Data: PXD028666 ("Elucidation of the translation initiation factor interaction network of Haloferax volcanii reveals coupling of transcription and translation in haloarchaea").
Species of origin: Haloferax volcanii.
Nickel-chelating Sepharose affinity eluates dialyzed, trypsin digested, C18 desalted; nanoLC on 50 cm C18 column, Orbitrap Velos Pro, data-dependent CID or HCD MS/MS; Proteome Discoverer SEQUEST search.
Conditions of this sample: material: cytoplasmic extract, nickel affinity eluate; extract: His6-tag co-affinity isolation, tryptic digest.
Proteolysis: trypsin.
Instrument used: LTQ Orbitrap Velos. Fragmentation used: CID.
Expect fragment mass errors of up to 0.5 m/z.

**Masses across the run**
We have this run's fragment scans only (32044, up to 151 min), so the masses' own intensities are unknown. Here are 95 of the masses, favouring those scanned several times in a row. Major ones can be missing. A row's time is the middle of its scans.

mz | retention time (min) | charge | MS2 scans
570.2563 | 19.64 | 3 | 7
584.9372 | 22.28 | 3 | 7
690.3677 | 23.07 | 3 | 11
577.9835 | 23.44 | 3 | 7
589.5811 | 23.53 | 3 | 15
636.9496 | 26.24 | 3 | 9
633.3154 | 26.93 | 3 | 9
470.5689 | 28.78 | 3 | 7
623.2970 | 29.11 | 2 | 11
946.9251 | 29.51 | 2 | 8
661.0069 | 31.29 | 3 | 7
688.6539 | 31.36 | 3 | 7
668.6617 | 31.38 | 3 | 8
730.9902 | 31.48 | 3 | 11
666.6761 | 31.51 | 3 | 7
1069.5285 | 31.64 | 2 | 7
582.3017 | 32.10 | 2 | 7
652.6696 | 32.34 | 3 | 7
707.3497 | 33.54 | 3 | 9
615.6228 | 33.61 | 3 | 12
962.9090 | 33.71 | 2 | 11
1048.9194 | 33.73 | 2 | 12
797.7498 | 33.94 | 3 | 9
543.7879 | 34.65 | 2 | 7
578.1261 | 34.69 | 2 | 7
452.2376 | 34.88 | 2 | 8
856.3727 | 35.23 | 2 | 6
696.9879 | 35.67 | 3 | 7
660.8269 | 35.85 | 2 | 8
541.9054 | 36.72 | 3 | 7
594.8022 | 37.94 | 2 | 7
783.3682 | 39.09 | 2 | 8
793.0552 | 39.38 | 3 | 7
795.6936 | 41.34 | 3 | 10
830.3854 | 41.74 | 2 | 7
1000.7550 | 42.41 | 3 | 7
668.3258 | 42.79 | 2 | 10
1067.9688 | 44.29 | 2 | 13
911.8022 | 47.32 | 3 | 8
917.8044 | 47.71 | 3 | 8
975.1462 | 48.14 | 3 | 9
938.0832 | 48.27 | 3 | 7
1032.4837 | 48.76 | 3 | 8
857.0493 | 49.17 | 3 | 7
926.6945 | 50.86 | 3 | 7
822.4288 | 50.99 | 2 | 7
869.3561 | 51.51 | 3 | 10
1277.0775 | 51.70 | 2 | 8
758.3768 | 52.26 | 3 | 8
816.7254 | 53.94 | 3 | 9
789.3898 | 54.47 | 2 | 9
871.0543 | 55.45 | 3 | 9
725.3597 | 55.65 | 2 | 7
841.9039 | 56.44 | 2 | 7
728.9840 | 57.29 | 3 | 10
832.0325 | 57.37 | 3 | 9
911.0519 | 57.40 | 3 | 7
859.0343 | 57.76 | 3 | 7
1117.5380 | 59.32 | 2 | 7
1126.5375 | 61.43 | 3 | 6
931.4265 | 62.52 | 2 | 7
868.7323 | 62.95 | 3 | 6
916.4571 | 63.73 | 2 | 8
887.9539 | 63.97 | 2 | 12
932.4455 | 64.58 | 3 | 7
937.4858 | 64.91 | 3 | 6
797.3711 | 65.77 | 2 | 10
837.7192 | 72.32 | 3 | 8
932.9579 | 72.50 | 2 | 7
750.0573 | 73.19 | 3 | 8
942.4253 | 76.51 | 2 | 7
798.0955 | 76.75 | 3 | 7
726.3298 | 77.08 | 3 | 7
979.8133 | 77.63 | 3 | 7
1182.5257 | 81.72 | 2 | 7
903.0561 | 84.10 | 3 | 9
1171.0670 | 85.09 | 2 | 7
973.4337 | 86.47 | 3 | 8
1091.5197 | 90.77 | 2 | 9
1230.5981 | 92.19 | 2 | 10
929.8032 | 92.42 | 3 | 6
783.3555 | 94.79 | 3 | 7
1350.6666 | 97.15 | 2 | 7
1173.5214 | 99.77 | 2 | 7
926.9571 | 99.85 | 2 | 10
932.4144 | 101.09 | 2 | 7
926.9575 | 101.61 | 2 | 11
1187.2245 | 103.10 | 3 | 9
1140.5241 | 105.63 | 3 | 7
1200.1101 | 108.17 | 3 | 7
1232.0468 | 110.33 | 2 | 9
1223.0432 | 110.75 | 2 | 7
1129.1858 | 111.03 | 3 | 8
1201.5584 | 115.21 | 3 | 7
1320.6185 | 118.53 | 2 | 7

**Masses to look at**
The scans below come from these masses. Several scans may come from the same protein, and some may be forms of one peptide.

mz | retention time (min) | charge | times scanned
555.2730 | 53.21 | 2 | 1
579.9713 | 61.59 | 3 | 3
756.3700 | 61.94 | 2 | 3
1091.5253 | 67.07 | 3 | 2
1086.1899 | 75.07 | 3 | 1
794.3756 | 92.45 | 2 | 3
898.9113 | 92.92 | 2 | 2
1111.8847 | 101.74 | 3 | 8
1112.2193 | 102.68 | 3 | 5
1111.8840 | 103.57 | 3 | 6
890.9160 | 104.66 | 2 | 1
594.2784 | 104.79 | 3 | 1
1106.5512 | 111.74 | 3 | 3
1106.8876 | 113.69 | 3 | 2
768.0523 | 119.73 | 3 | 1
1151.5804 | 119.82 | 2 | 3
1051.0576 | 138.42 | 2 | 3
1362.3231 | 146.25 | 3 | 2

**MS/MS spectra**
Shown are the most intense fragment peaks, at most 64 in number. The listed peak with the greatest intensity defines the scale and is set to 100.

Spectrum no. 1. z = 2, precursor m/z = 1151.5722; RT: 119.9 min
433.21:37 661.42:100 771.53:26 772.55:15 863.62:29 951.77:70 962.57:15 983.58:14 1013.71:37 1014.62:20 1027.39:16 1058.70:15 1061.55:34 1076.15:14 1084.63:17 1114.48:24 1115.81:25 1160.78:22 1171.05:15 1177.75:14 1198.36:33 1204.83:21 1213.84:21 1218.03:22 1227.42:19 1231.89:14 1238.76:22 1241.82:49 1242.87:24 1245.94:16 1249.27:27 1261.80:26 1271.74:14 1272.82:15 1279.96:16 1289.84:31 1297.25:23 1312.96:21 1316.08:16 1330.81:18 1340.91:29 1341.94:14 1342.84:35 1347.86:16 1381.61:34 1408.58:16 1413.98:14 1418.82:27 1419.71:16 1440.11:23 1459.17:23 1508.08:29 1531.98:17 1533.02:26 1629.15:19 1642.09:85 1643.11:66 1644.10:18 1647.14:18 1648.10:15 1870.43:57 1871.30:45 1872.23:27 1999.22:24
Interpretation: AISEVRDIEEVVVSDLDEER
Reliability: 0.99
Source protein: Alanine dehydrogenase (ala, A0A6C0UNH3)
Assignments: y5 at 661.42, b15 at 1642.09, y16²⁺ at 951.77, b15 isotope at 1643.11, b11 at 1241.82, y3 at 433.21, b9 at 1013.71, y9 at 1061.55, y11 at 1289.84, y7 at 863.62, b12 at 1340.91, y12 at 1418.82, b7 at 771.53, b11 isotope at 1242.87, b18 at 1999.22, b13 at 1440.11, y10 at 1160.78, a11 at 1213.84, b9 isotope at 1014.62, y14 at 1647.14, y13 at 1531.98, y12 isotope at 1419.71, y14 isotope at 1648.10, y11-NH3 at 1272.82, b7 isotope at 772.55, y8 at 962.57, b12 isotope at 1341.94, y11-H2O at 1271.74

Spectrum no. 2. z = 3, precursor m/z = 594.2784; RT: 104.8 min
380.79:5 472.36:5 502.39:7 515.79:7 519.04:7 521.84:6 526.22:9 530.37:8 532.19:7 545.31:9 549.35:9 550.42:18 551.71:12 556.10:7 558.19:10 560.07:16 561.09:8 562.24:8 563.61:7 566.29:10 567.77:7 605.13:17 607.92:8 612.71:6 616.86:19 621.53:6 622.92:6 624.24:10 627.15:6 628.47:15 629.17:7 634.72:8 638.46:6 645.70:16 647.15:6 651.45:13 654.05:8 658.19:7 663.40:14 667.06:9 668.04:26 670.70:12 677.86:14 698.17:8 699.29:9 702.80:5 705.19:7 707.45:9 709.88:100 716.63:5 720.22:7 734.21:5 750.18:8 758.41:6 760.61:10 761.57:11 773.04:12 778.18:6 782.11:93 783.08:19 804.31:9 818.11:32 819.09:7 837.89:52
Interpretation: SMPAYLDAGDWDAAGIK
Reliability: 0.90
Source protein: Alanine dehydrogenase (ala, A0A6C0UNH3)
Assignments: y15²⁺ at 782.11, b16²⁺ at 818.11, b5 at 550.42, y11²⁺ at 560.07, b6 at 663.40, b15²⁺ at 761.57, y7 at 760.61, y13²⁺ at 698.17

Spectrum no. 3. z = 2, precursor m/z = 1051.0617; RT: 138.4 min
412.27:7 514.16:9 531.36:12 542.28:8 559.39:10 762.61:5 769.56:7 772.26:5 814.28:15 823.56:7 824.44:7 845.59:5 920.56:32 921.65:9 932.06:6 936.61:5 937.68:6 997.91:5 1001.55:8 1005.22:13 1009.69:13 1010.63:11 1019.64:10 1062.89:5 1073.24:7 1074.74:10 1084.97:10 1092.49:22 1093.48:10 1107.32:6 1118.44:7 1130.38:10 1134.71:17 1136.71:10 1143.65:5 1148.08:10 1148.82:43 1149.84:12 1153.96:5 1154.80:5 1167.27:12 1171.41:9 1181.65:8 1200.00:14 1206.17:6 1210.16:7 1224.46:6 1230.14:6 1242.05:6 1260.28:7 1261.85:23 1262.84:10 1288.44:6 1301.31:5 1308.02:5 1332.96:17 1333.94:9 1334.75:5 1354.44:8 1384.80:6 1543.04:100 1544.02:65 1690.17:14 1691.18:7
Interpretation: PENAFPLALLDGTELTMLR
Reliability: 0.80
Close rivals: something unlisted, 0.20
Source protein: Alanine dehydrogenase (ala, A0A6C0UNH3), if the peptide is right
Assignments: y14 at 1543.04, y14 isotope at 1544.02, y10 at 1148.82, y8 at 920.56, y11 at 1261.85, y12 at 1332.96, y15 at 1690.17, a5 at 531.36, y10 isotope at 1149.84, b5 at 559.39, y11 isotope at 1262.84, y8 isotope at 921.65, y12 isotope at 1333.94, b11 at 1181.65, b5-NH3 at 542.28, b4 at 412.27, b8-NH3 at 823.56, b7 at 769.56, y15 isotope at 1691.18, b9-NH3 at 936.61, y14²⁺ at 772.26, y6 at 762.61

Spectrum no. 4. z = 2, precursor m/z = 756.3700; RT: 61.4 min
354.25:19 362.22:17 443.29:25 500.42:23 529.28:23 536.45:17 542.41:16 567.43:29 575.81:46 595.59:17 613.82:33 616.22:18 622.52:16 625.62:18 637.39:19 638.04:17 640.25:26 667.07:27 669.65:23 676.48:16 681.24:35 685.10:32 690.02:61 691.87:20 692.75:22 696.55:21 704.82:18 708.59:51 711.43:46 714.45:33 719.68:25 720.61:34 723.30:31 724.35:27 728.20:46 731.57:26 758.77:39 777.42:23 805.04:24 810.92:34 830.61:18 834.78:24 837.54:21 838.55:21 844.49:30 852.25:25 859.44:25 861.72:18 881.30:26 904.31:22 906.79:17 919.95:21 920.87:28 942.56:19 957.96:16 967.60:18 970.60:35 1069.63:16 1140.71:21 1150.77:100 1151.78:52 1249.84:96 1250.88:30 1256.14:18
Interpretation: TGAAAAVATDHLAVED
Reliability: 0.99
Source protein: Alanine dehydrogenase (ala, A0A6C0UNH3)
Assignments: b13 at 1150.77, b14 at 1249.84, b15²⁺ at 690.02, b13 isotope at 1151.78, y9 at 970.60, b9 at 714.45, b14 isotope at 1250.88, b6 at 443.29, y11 at 1140.71, b9-H2O at 696.55, b5-H2O at 354.25, b14²⁺ at 625.62, y3 at 362.22, b7 at 542.41, y10 at 1069.63

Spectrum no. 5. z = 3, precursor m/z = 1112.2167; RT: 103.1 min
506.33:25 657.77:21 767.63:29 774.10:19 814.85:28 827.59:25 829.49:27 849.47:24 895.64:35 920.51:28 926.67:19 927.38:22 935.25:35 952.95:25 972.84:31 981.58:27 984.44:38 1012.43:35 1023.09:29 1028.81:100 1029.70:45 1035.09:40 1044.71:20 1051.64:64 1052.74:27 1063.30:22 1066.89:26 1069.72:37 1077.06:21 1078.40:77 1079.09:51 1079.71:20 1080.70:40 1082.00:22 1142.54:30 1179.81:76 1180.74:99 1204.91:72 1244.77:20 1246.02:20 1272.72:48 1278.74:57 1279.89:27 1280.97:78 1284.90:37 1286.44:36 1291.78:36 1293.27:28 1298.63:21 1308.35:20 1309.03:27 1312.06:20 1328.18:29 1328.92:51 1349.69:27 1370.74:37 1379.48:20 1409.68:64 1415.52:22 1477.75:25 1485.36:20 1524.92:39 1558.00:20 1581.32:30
Interpretation: none found

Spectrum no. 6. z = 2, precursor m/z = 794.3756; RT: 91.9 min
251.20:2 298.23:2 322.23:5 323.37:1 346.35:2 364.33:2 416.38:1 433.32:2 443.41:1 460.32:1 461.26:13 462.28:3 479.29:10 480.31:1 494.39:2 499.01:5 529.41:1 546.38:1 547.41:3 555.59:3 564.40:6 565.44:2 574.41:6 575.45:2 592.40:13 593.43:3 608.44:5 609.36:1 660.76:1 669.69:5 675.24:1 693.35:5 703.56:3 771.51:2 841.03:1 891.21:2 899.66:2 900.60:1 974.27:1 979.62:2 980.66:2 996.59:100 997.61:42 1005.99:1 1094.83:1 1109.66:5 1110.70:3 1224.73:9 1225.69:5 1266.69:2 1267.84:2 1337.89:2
Interpretation: SYIDLPQYNGDFR
Reliability: 0.99
Source protein: Alanine dehydrogenase (ala, A0A6C0UNH3)
Assignments: y8 at 996.59, y8 isotope at 997.61, b4-H2O at 461.26, b5 at 592.40, b4 at 479.29, y10 at 1224.73, a5 at 564.40, b5-H2O at 574.41, y11²⁺ at 669.69, y10 isotope at 1225.69, y5 at 608.44, y2 at 322.23, y8²⁺ at 499.01, y9 at 1109.66, y9²⁺ at 555.59, y9 isotope at 1110.70, b5 isotope at 593.43, y6 at 771.51, b8 at 980.66, y4 at 494.39, b5-H2O isotope at 575.45, b11 at 1266.69, b11 isotope at 1267.84, y5 isotope at 609.36, b4 isotope at 480.31

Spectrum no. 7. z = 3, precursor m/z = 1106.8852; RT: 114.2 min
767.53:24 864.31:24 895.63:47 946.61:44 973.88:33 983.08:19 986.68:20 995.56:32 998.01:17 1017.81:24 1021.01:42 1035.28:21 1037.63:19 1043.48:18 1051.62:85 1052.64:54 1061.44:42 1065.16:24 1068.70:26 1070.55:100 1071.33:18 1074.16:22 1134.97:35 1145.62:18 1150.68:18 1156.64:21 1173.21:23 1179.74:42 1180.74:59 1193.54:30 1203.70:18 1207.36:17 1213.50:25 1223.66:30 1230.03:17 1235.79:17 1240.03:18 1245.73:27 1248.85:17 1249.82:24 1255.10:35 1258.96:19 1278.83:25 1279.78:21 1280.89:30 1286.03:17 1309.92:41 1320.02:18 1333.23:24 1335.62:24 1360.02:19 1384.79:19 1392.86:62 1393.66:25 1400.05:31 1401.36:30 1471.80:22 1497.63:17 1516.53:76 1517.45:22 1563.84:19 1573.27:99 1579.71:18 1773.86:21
Interpretation: no peptide assigned

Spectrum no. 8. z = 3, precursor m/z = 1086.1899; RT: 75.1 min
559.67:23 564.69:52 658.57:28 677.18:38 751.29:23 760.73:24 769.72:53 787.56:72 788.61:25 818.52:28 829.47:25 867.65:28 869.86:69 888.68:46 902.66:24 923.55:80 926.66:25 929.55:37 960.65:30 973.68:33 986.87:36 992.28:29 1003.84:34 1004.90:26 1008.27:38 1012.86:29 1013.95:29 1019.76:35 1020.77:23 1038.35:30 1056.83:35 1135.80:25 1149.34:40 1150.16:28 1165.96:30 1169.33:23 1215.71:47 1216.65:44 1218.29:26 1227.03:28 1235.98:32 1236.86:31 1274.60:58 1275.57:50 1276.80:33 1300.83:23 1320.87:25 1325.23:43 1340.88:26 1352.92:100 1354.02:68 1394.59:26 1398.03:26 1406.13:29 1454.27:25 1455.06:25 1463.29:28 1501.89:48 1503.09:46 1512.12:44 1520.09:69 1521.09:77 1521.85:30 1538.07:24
Interpretation: EAVGDHTHINAMGADAEGKHELADEVLLDAK
Reliability: 0.99
Source protein: Alanine dehydrogenase (ala, A0A6C0UNH3)
Assignments: y12 at 1352.92, y7 at 787.56, y16²⁺ at 869.86, y12 isotope at 1354.02, y24²⁺ at 1274.60, y11 at 1215.71, y11 isotope at 1216.65, y22²⁺ at 1149.34, y12²⁺ at 677.18, y26³⁺ at 929.55, y28³⁺ at 986.87, y20²⁺ at 1056.83, y29³⁺ at 1019.76, y9 at 973.68, b24²⁺ at 1235.98, b9 at 960.65, b20-H2O²⁺ at 1012.86, b27²⁺ at 1406.13, y6 at 658.57, b24-H2O²⁺ or b24-NH3²⁺ at 1227.03, b26-H2O²⁺ at 1340.88, y7 isotope at 788.61, b8-H2O at 829.47, y8 at 902.66, y14 at 1538.07, y5 at 559.67, b23-H2O²⁺ at 1169.33

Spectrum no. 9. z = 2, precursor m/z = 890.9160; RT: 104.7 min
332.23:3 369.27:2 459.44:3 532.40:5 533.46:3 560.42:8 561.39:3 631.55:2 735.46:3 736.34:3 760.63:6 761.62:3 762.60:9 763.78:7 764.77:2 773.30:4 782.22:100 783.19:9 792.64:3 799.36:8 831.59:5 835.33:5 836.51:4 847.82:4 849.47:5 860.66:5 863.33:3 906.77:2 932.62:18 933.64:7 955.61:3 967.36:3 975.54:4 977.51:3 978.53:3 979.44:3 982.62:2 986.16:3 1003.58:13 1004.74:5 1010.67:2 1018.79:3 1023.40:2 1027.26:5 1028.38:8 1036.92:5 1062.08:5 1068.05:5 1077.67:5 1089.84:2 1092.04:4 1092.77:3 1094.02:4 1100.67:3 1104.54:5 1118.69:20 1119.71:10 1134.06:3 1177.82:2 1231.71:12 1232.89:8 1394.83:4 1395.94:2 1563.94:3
Interpretation: SMPAYLDAGDWDAAGIK
Reliability: 0.99
Source protein: Alanine dehydrogenase (ala, A0A6C0UNH3)
Assignments: y15²⁺ at 782.22, y11 at 1118.69, y9 at 932.62, y10 at 1003.58, y12 at 1231.71, y11 isotope at 1119.71, y12 isotope at 1232.89, y9 isotope at 933.64, y10 isotope at 1004.74, b5-H2O at 532.40, b8-H2O at 831.59, b8 at 849.47, y13 at 1394.83, y5 at 459.44, y11-H2O at 1100.67, y13 isotope at 1395.94, b4-H2O at 369.27

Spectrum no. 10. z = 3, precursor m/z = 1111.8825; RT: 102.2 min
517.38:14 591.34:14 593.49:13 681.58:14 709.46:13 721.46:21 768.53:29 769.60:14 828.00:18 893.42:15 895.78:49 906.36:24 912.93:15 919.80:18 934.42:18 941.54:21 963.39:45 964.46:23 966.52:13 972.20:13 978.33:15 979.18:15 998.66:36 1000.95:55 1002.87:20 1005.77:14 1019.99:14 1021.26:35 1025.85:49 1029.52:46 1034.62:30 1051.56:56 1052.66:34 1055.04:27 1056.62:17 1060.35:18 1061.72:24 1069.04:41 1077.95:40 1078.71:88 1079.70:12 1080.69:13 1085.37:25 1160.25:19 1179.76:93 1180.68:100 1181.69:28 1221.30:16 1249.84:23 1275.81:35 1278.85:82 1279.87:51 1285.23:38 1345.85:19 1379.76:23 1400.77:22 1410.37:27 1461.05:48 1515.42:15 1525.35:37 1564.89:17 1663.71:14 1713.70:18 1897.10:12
Interpretation: TGAAAAVATDHLAVEDASSM[Oxidation]GIVGAGVQSYTQLR
Reliability: 0.90
Source protein: Alanine dehydrogenase (ala, A0A6C0UNH3)
Assignments: y11 at 1179.76, y12 at 1278.85, y9 at 1051.56, y12 isotope at 1279.87, y7 at 895.78, b23²⁺ at 1077.95, y9 isotope at 1052.66, b12-H2O at 1061.72, b14 at 1249.84, b17 at 1564.89, y4 at 517.38, b21²⁺ at 972.20, b11 at 966.52

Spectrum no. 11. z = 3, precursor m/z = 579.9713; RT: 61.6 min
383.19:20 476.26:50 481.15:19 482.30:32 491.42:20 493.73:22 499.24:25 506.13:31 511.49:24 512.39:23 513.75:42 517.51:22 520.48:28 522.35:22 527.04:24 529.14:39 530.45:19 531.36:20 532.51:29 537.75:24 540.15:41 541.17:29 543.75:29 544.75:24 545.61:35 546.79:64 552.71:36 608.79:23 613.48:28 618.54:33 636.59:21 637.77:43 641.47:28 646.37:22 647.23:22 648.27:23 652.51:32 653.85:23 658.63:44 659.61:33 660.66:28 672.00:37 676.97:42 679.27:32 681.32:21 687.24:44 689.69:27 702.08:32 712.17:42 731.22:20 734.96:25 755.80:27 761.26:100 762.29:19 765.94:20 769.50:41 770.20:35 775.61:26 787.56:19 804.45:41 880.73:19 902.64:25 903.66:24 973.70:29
Against scan 8, the neutral mass is about 1518.66 Da lighter. The peaks in common include scan 8's y6, y8, y9 and y12²⁺. Moved by the same mass, divided by the ion's charge: scan 8's b24²⁺ to 476.26 (b9²⁺ here).
Interpretation: AEGKHELADEVLLDAK
Reliability: 0.99
Source protein: Alanine dehydrogenase (ala, A0A6C0UNH3)
Assignments: b14²⁺ at 761.26, b9²⁺ at 476.26, y6 at 658.63, y12²⁺ at 676.97, y14²⁺ at 769.50, y10²⁺ at 543.75, y9 at 973.70, y8 at 902.64, b7²⁺ at 383.19, y7 or b15-H2O²⁺ at 787.56

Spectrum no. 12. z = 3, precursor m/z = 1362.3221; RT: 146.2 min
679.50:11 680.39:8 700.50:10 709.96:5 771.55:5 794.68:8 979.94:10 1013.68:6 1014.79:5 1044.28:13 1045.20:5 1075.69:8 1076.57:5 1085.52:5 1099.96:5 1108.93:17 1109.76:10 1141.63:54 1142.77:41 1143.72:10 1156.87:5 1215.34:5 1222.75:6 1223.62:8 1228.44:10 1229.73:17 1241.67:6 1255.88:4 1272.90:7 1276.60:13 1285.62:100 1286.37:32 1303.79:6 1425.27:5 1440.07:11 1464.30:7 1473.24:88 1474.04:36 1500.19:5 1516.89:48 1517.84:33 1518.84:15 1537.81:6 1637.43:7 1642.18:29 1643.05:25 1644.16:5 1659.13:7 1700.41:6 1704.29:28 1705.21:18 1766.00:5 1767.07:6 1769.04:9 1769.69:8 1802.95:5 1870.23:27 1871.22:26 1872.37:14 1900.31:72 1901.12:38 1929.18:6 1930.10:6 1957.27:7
Against scan 1, this peptide measures about 1782.81 Da heavier. Recurring here: scan 1's b7, b9, b11, b13 and b15.
Interpretation: AISEVRDIEEVVVSDLDEERVADFIDAFEDEFDIR
Reliability: 0.90
Source protein: Alanine dehydrogenase (ala, A0A6C0UNH3)
Assignments: b23²⁺ at 1285.62, y9 at 1141.63, y12 at 1516.89, y12 isotope at 1517.84, b15 at 1642.18, b30²⁺ at 1704.29, b17 at 1870.23, b17 isotope at 1871.22, b15 isotope at 1643.05, y18²⁺ at 1108.93, b23-H2O²⁺ at 1276.60, y17²⁺ at 1044.28, b13 at 1440.07, y5 at 679.50, y16²⁺ at 979.94, y6 at 794.68, b29-H2O²⁺ at 1637.43, b9 at 1013.68, y20²⁺ at 1222.75, b11 at 1241.67, b7 at 771.55, b9 isotope at 1014.79

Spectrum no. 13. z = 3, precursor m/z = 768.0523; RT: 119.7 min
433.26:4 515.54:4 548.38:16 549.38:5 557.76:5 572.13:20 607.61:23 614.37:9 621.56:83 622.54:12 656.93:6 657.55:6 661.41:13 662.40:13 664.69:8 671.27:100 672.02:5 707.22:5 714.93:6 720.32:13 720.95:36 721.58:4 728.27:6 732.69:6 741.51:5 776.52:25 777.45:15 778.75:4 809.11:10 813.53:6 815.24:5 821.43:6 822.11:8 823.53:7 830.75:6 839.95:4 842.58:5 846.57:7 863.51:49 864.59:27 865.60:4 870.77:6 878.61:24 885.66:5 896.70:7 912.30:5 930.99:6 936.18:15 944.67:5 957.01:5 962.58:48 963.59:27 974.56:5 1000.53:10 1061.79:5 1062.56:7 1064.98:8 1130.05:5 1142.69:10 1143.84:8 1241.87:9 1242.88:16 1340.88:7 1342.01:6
The same neutral mass as scan 1, at another charge and at about the same time. Recurring here: that scan's b11, b12, y3, y5, y7 and y8.
Interpretation: AISEVRDIEEVVVSDLDEER
Reliability: 0.99
Source protein: Alanine dehydrogenase (ala, A0A6C0UNH3)
Assignments: b12²⁺ at 671.27, b11²⁺ at 621.56, y7 at 863.51, y8 at 962.58, y8 isotope at 963.59, y7 isotope at 864.59, y6 at 776.52, b10²⁺ or y10-H2O²⁺ at 572.13, y4 at 548.38, y6 isotope at 777.45, y5 at 661.41, b13²⁺ at 720.32, b10 at 1142.69, b11 at 1241.87, b10 isotope at 1143.84, y7-NH3 at 846.57, b12 at 1340.88, b12 isotope at 1342.01, y4 isotope at 549.38, y3 at 433.26

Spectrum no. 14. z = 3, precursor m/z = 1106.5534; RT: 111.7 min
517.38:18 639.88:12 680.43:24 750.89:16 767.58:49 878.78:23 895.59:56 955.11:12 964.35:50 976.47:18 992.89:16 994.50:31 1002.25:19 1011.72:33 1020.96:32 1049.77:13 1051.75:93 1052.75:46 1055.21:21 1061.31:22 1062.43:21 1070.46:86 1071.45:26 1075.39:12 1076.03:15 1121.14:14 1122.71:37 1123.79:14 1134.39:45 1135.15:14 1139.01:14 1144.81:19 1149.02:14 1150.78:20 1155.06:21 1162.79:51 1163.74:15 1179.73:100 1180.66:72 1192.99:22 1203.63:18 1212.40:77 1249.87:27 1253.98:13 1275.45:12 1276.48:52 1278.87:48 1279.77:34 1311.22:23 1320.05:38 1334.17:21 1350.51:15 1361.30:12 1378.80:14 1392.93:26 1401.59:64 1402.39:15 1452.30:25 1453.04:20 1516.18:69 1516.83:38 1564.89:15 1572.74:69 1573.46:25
Relative to scan 10, the neutral mass is about 15.99 Da lighter. Shared peaks include that scan's b14, b17, y4, y7, y9, y11 and y12. Moved by the same mass, divided by the ion's charge: scan 10's b21²⁺ to 964.35.
Interpretation: TGAAAAVATDHLAVEDASSMGIVGAGVQSYTQLR
Reliability: 0.90
Source protein: Alanine dehydrogenase (ala, A0A6C0UNH3)
Assignments: y11 at 1179.73, y9 at 1051.75, b23²⁺ at 1070.46, b27²⁺ at 1212.40, y11 isotope at 1180.66, b33²⁺ at 1572.74, b32²⁺ at 1516.18, b30²⁺ at 1401.59, y7 at 895.59, b28²⁺ at 1276.48, b26²⁺ at 1162.79, b21²⁺ at 964.35, y6 at 767.58, y12 at 1278.87, y9 isotope at 1052.75, b25²⁺ at 1134.39, b29²⁺ at 1320.05, y10 at 1122.71, y12 isotope at 1279.77, b22-H2O²⁺ at 1011.72, b22²⁺ at 1020.96, y8 at 994.50, b14 at 1249.87, y5 at 680.43, b23-H2O²⁺ at 1061.31, b13 at 1150.78, y4 at 517.38, b17 at 1564.89, y10 isotope at 1123.79, b15 at 1378.80, b21-H2O²⁺ at 955.11

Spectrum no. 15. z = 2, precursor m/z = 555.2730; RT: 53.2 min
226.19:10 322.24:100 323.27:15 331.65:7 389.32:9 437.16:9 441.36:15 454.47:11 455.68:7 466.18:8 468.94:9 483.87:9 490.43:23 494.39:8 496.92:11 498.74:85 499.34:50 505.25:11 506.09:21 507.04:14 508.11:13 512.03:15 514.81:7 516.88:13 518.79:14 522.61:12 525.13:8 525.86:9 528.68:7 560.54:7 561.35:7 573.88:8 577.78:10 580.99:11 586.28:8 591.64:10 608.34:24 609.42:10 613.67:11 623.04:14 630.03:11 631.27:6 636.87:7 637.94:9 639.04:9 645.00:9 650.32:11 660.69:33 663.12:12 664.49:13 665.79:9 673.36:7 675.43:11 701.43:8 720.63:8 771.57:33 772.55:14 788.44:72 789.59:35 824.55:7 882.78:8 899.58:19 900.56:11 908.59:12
Against scan 6, the neutral mass is about 478.21 Da lighter. Shared peaks include scan 6's y2, y4, y5, y6 and y8²⁺. Shifted by that mass: scan 6's b11 to 788.44 (b7 here).
Interpretation: LPQYNGDFR
Reliability: 0.99
Source protein: Alanine dehydrogenase (ala, A0A6C0UNH3)
Assignments: y2 at 322.24, y8²⁺ at 498.74, b7 at 788.44, b7 isotope at 789.59, y6 at 771.57, y5 at 608.34, y7 at 899.58, y6 isotope at 772.55, y7 isotope at 900.56, y5 isotope at 609.42, y3 at 437.16, y4 at 494.39, b6 at 673.36

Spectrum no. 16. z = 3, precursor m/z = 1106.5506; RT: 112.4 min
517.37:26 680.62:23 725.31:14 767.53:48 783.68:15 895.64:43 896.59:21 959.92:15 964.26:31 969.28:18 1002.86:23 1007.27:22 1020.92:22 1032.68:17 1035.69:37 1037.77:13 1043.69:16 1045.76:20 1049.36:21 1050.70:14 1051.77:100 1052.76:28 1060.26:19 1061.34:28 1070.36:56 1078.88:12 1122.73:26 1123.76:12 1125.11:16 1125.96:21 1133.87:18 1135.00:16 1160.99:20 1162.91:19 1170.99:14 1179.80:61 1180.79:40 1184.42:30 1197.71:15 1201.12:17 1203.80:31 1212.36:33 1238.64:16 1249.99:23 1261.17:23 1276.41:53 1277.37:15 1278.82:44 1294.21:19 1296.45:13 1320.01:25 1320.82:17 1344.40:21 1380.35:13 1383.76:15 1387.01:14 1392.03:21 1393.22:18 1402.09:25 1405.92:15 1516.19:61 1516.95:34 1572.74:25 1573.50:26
Same precursor as scan 14. Recurring here: that scan's y4, y5, y6, y7, y9, y10, y11 and y12.
Interpretation: TGAAAAVATDHLAVEDASSMGIVGAGVQSYTQLR
Reliability: 0.90
Source protein: Alanine dehydrogenase (ala, A0A6C0UNH3)
Assignments: y9 at 1051.77, b32²⁺ at 1516.19, y11 at 1179.80, b23²⁺ at 1070.36, b28²⁺ at 1276.41, y6 at 767.53, y12 at 1278.82, y7 at 895.64, y11 isotope at 1180.79, b27²⁺ at 1212.36, b21²⁺ at 964.26, b23-H2O²⁺ at 1061.34, y9 isotope at 1052.76, y10 at 1122.73, y4 at 517.37, b29²⁺ at 1320.01, b33²⁺ at 1572.74, y5 at 680.62, b22²⁺ at 1020.92, y13 at 1392.03, y7 isotope at 896.59, b26²⁺ at 1162.91, y13 isotope at 1393.22, y10 isotope at 1123.76

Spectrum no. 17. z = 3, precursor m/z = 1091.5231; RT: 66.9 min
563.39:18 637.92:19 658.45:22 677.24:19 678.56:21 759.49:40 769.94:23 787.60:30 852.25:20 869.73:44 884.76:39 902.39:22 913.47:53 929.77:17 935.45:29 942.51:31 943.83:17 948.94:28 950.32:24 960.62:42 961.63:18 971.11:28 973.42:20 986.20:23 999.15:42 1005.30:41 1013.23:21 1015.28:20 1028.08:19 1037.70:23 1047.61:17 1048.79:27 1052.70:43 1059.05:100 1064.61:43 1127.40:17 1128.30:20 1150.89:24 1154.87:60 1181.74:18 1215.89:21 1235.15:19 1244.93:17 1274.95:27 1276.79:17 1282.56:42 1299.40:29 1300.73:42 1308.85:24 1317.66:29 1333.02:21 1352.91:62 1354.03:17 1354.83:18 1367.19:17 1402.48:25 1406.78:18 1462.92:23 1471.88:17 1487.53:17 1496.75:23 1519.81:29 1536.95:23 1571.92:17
Compared with scan 8, this peptide measures about 16.00 Da heavier. The peaks in common include scan 8's b9, y6, y7, y11, y12, y12²⁺ and y16²⁺. Moved by the same mass, divided by the ion's charge: that scan's y20²⁺ to 1064.61, y24²⁺ to 1282.56.
Interpretation: EAVGDHTHINAM[Oxidation]GADAEGKHELADEVLLDAK
Reliability: 0.90
Source protein: Alanine dehydrogenase (ala, A0A6C0UNH3)
Assignments: y12 at 1352.91, y16²⁺ at 869.73, y20²⁺ at 1064.61, b9 at 960.62, y24²⁺ at 1282.56, b15-H2O²⁺ at 759.49, b9-H2O at 942.51, y7 at 787.60, b25-H2O²⁺ at 1299.40, y30³⁺ at 1048.79, b22²⁺ at 1150.89, y13-H2O at 1462.92, y29²⁺ at 1536.95, y6 at 658.45, y25²⁺ at 1333.02, y11 at 1215.89, y12²⁺ at 677.24, b9 isotope at 961.63, y28²⁺ at 1487.53, y12 isotope at 1354.03

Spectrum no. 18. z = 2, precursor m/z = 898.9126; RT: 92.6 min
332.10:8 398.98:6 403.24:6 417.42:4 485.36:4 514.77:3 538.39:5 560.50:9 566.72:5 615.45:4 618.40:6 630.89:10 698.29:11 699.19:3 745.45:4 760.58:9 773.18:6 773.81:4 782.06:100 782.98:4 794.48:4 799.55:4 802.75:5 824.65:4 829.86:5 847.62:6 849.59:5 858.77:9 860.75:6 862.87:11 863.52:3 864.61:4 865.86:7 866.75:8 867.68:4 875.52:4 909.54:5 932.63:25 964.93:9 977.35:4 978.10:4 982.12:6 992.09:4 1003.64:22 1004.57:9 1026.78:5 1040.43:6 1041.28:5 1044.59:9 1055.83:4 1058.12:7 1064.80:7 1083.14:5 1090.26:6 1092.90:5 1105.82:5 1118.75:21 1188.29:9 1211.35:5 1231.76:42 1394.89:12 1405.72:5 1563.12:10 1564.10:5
Relative to scan 9, the neutral mass is about 15.99 Da heavier. Recurring here: that scan's y9, y10, y11, y12, y13 and y15²⁺.
Interpretation: SM[Oxidation]PAYLDAGDWDAAGIK
Reliability: 0.99
Source protein: Alanine dehydrogenase (ala, A0A6C0UNH3)
Assignments: y15²⁺ at 782.06, y12 at 1231.76, y9 at 932.63, y10 at 1003.64, y11 at 1118.75, y13 at 1394.89, y13²⁺ at 698.29, y15 at 1563.12, y7 at 760.58, y10 isotope at 1004.57, b3 at 332.10, b4 at 403.24, b8-H2O at 847.62, a5 at 538.39, y15 isotope at 1564.10, b7 at 794.48, y8 at 875.52

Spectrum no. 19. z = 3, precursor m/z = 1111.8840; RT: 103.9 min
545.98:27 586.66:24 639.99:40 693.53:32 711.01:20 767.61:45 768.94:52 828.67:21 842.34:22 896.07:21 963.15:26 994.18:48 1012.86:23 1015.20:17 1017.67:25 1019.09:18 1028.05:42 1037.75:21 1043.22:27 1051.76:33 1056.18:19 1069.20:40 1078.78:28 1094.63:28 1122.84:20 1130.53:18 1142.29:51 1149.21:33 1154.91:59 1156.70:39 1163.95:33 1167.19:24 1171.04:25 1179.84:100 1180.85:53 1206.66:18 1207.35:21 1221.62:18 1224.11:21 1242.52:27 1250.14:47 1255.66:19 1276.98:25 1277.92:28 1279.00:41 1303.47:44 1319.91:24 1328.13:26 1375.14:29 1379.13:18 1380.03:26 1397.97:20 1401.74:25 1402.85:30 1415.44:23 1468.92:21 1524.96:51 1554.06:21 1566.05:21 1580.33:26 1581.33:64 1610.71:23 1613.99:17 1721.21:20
The same precursor as scan 10, but 2 min later. The peaks in common include that scan's y9, y11 and y12.
Interpretation: TGAAAAVATDHLAVEDASSM[Oxidation]GIVGAGVQSYTQLR
Reliability: 0.90
Source protein: Alanine dehydrogenase (ala, A0A6C0UNH3)
Assignments: y11 at 1179.84, y11 isotope at 1180.85, b25²⁺ at 1142.29, y6 at 767.61, y12 at 1279.00, y12²⁺ at 639.99, b23-H2O²⁺ at 1069.20, y9 at 1051.76, y20²⁺ at 1043.22, b21-H2O²⁺ at 963.15, b29²⁺ at 1328.13, b26²⁺ at 1171.04, y16²⁺ at 842.34, y10 at 1122.84

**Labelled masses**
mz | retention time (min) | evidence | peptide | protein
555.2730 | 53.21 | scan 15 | LPQYNGDFR | ala
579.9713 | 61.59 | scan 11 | AEGKHELADEVLLDAK | ala
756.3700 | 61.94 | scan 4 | TGAAAAVATDHLAVED | ala
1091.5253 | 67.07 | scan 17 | EAVGDHTHINAM[Oxidation]GADAEGKHELADEVLLDAK | ala
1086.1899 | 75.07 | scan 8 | EAVGDHTHINAMGADAEGKHELADEVLLDAK | ala
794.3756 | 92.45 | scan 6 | SYIDLPQYNGDFR | ala
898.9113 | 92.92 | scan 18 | SM[Oxidation]PAYLDAGDWDAAGIK | ala
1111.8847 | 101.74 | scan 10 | TGAAAAVATDHLAVEDASSM[Oxidation]GIVGAGVQSYTQLR | ala
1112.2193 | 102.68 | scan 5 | unknown | -
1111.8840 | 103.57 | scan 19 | TGAAAAVATDHLAVEDASSM[Oxidation]GIVGAGVQSYTQLR | ala
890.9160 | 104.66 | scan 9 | SMPAYLDAGDWDAAGIK | ala
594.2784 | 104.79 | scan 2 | SMPAYLDAGDWDAAGIK | ala
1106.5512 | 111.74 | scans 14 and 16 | TGAAAAVATDHLAVEDASSMGIVGAGVQSYTQLR | ala
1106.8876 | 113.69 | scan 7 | unknown | -
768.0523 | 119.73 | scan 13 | AISEVRDIEEVVVSDLDEER | ala
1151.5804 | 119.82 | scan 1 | AISEVRDIEEVVVSDLDEER | ala
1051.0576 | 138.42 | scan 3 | PENAFPLALLDGTELTMLR (uncertain) | ala, if the peptide is right
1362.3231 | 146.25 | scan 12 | AISEVRDIEEVVVSDLDEERVADFIDAFEDEFDIR | ala

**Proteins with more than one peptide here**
- Scans 1, 2, 4, 6, 8, 9, 10, 11, 12, 13, 14, 15, 16, 17, 18 and 19: 9 peptides of Alanine dehydrogenase (ala, A0A6C0UNH3). These scans cover residues 43-72, 117-185 and 212-242 of its 331 residues. Scan 3 may belong here too.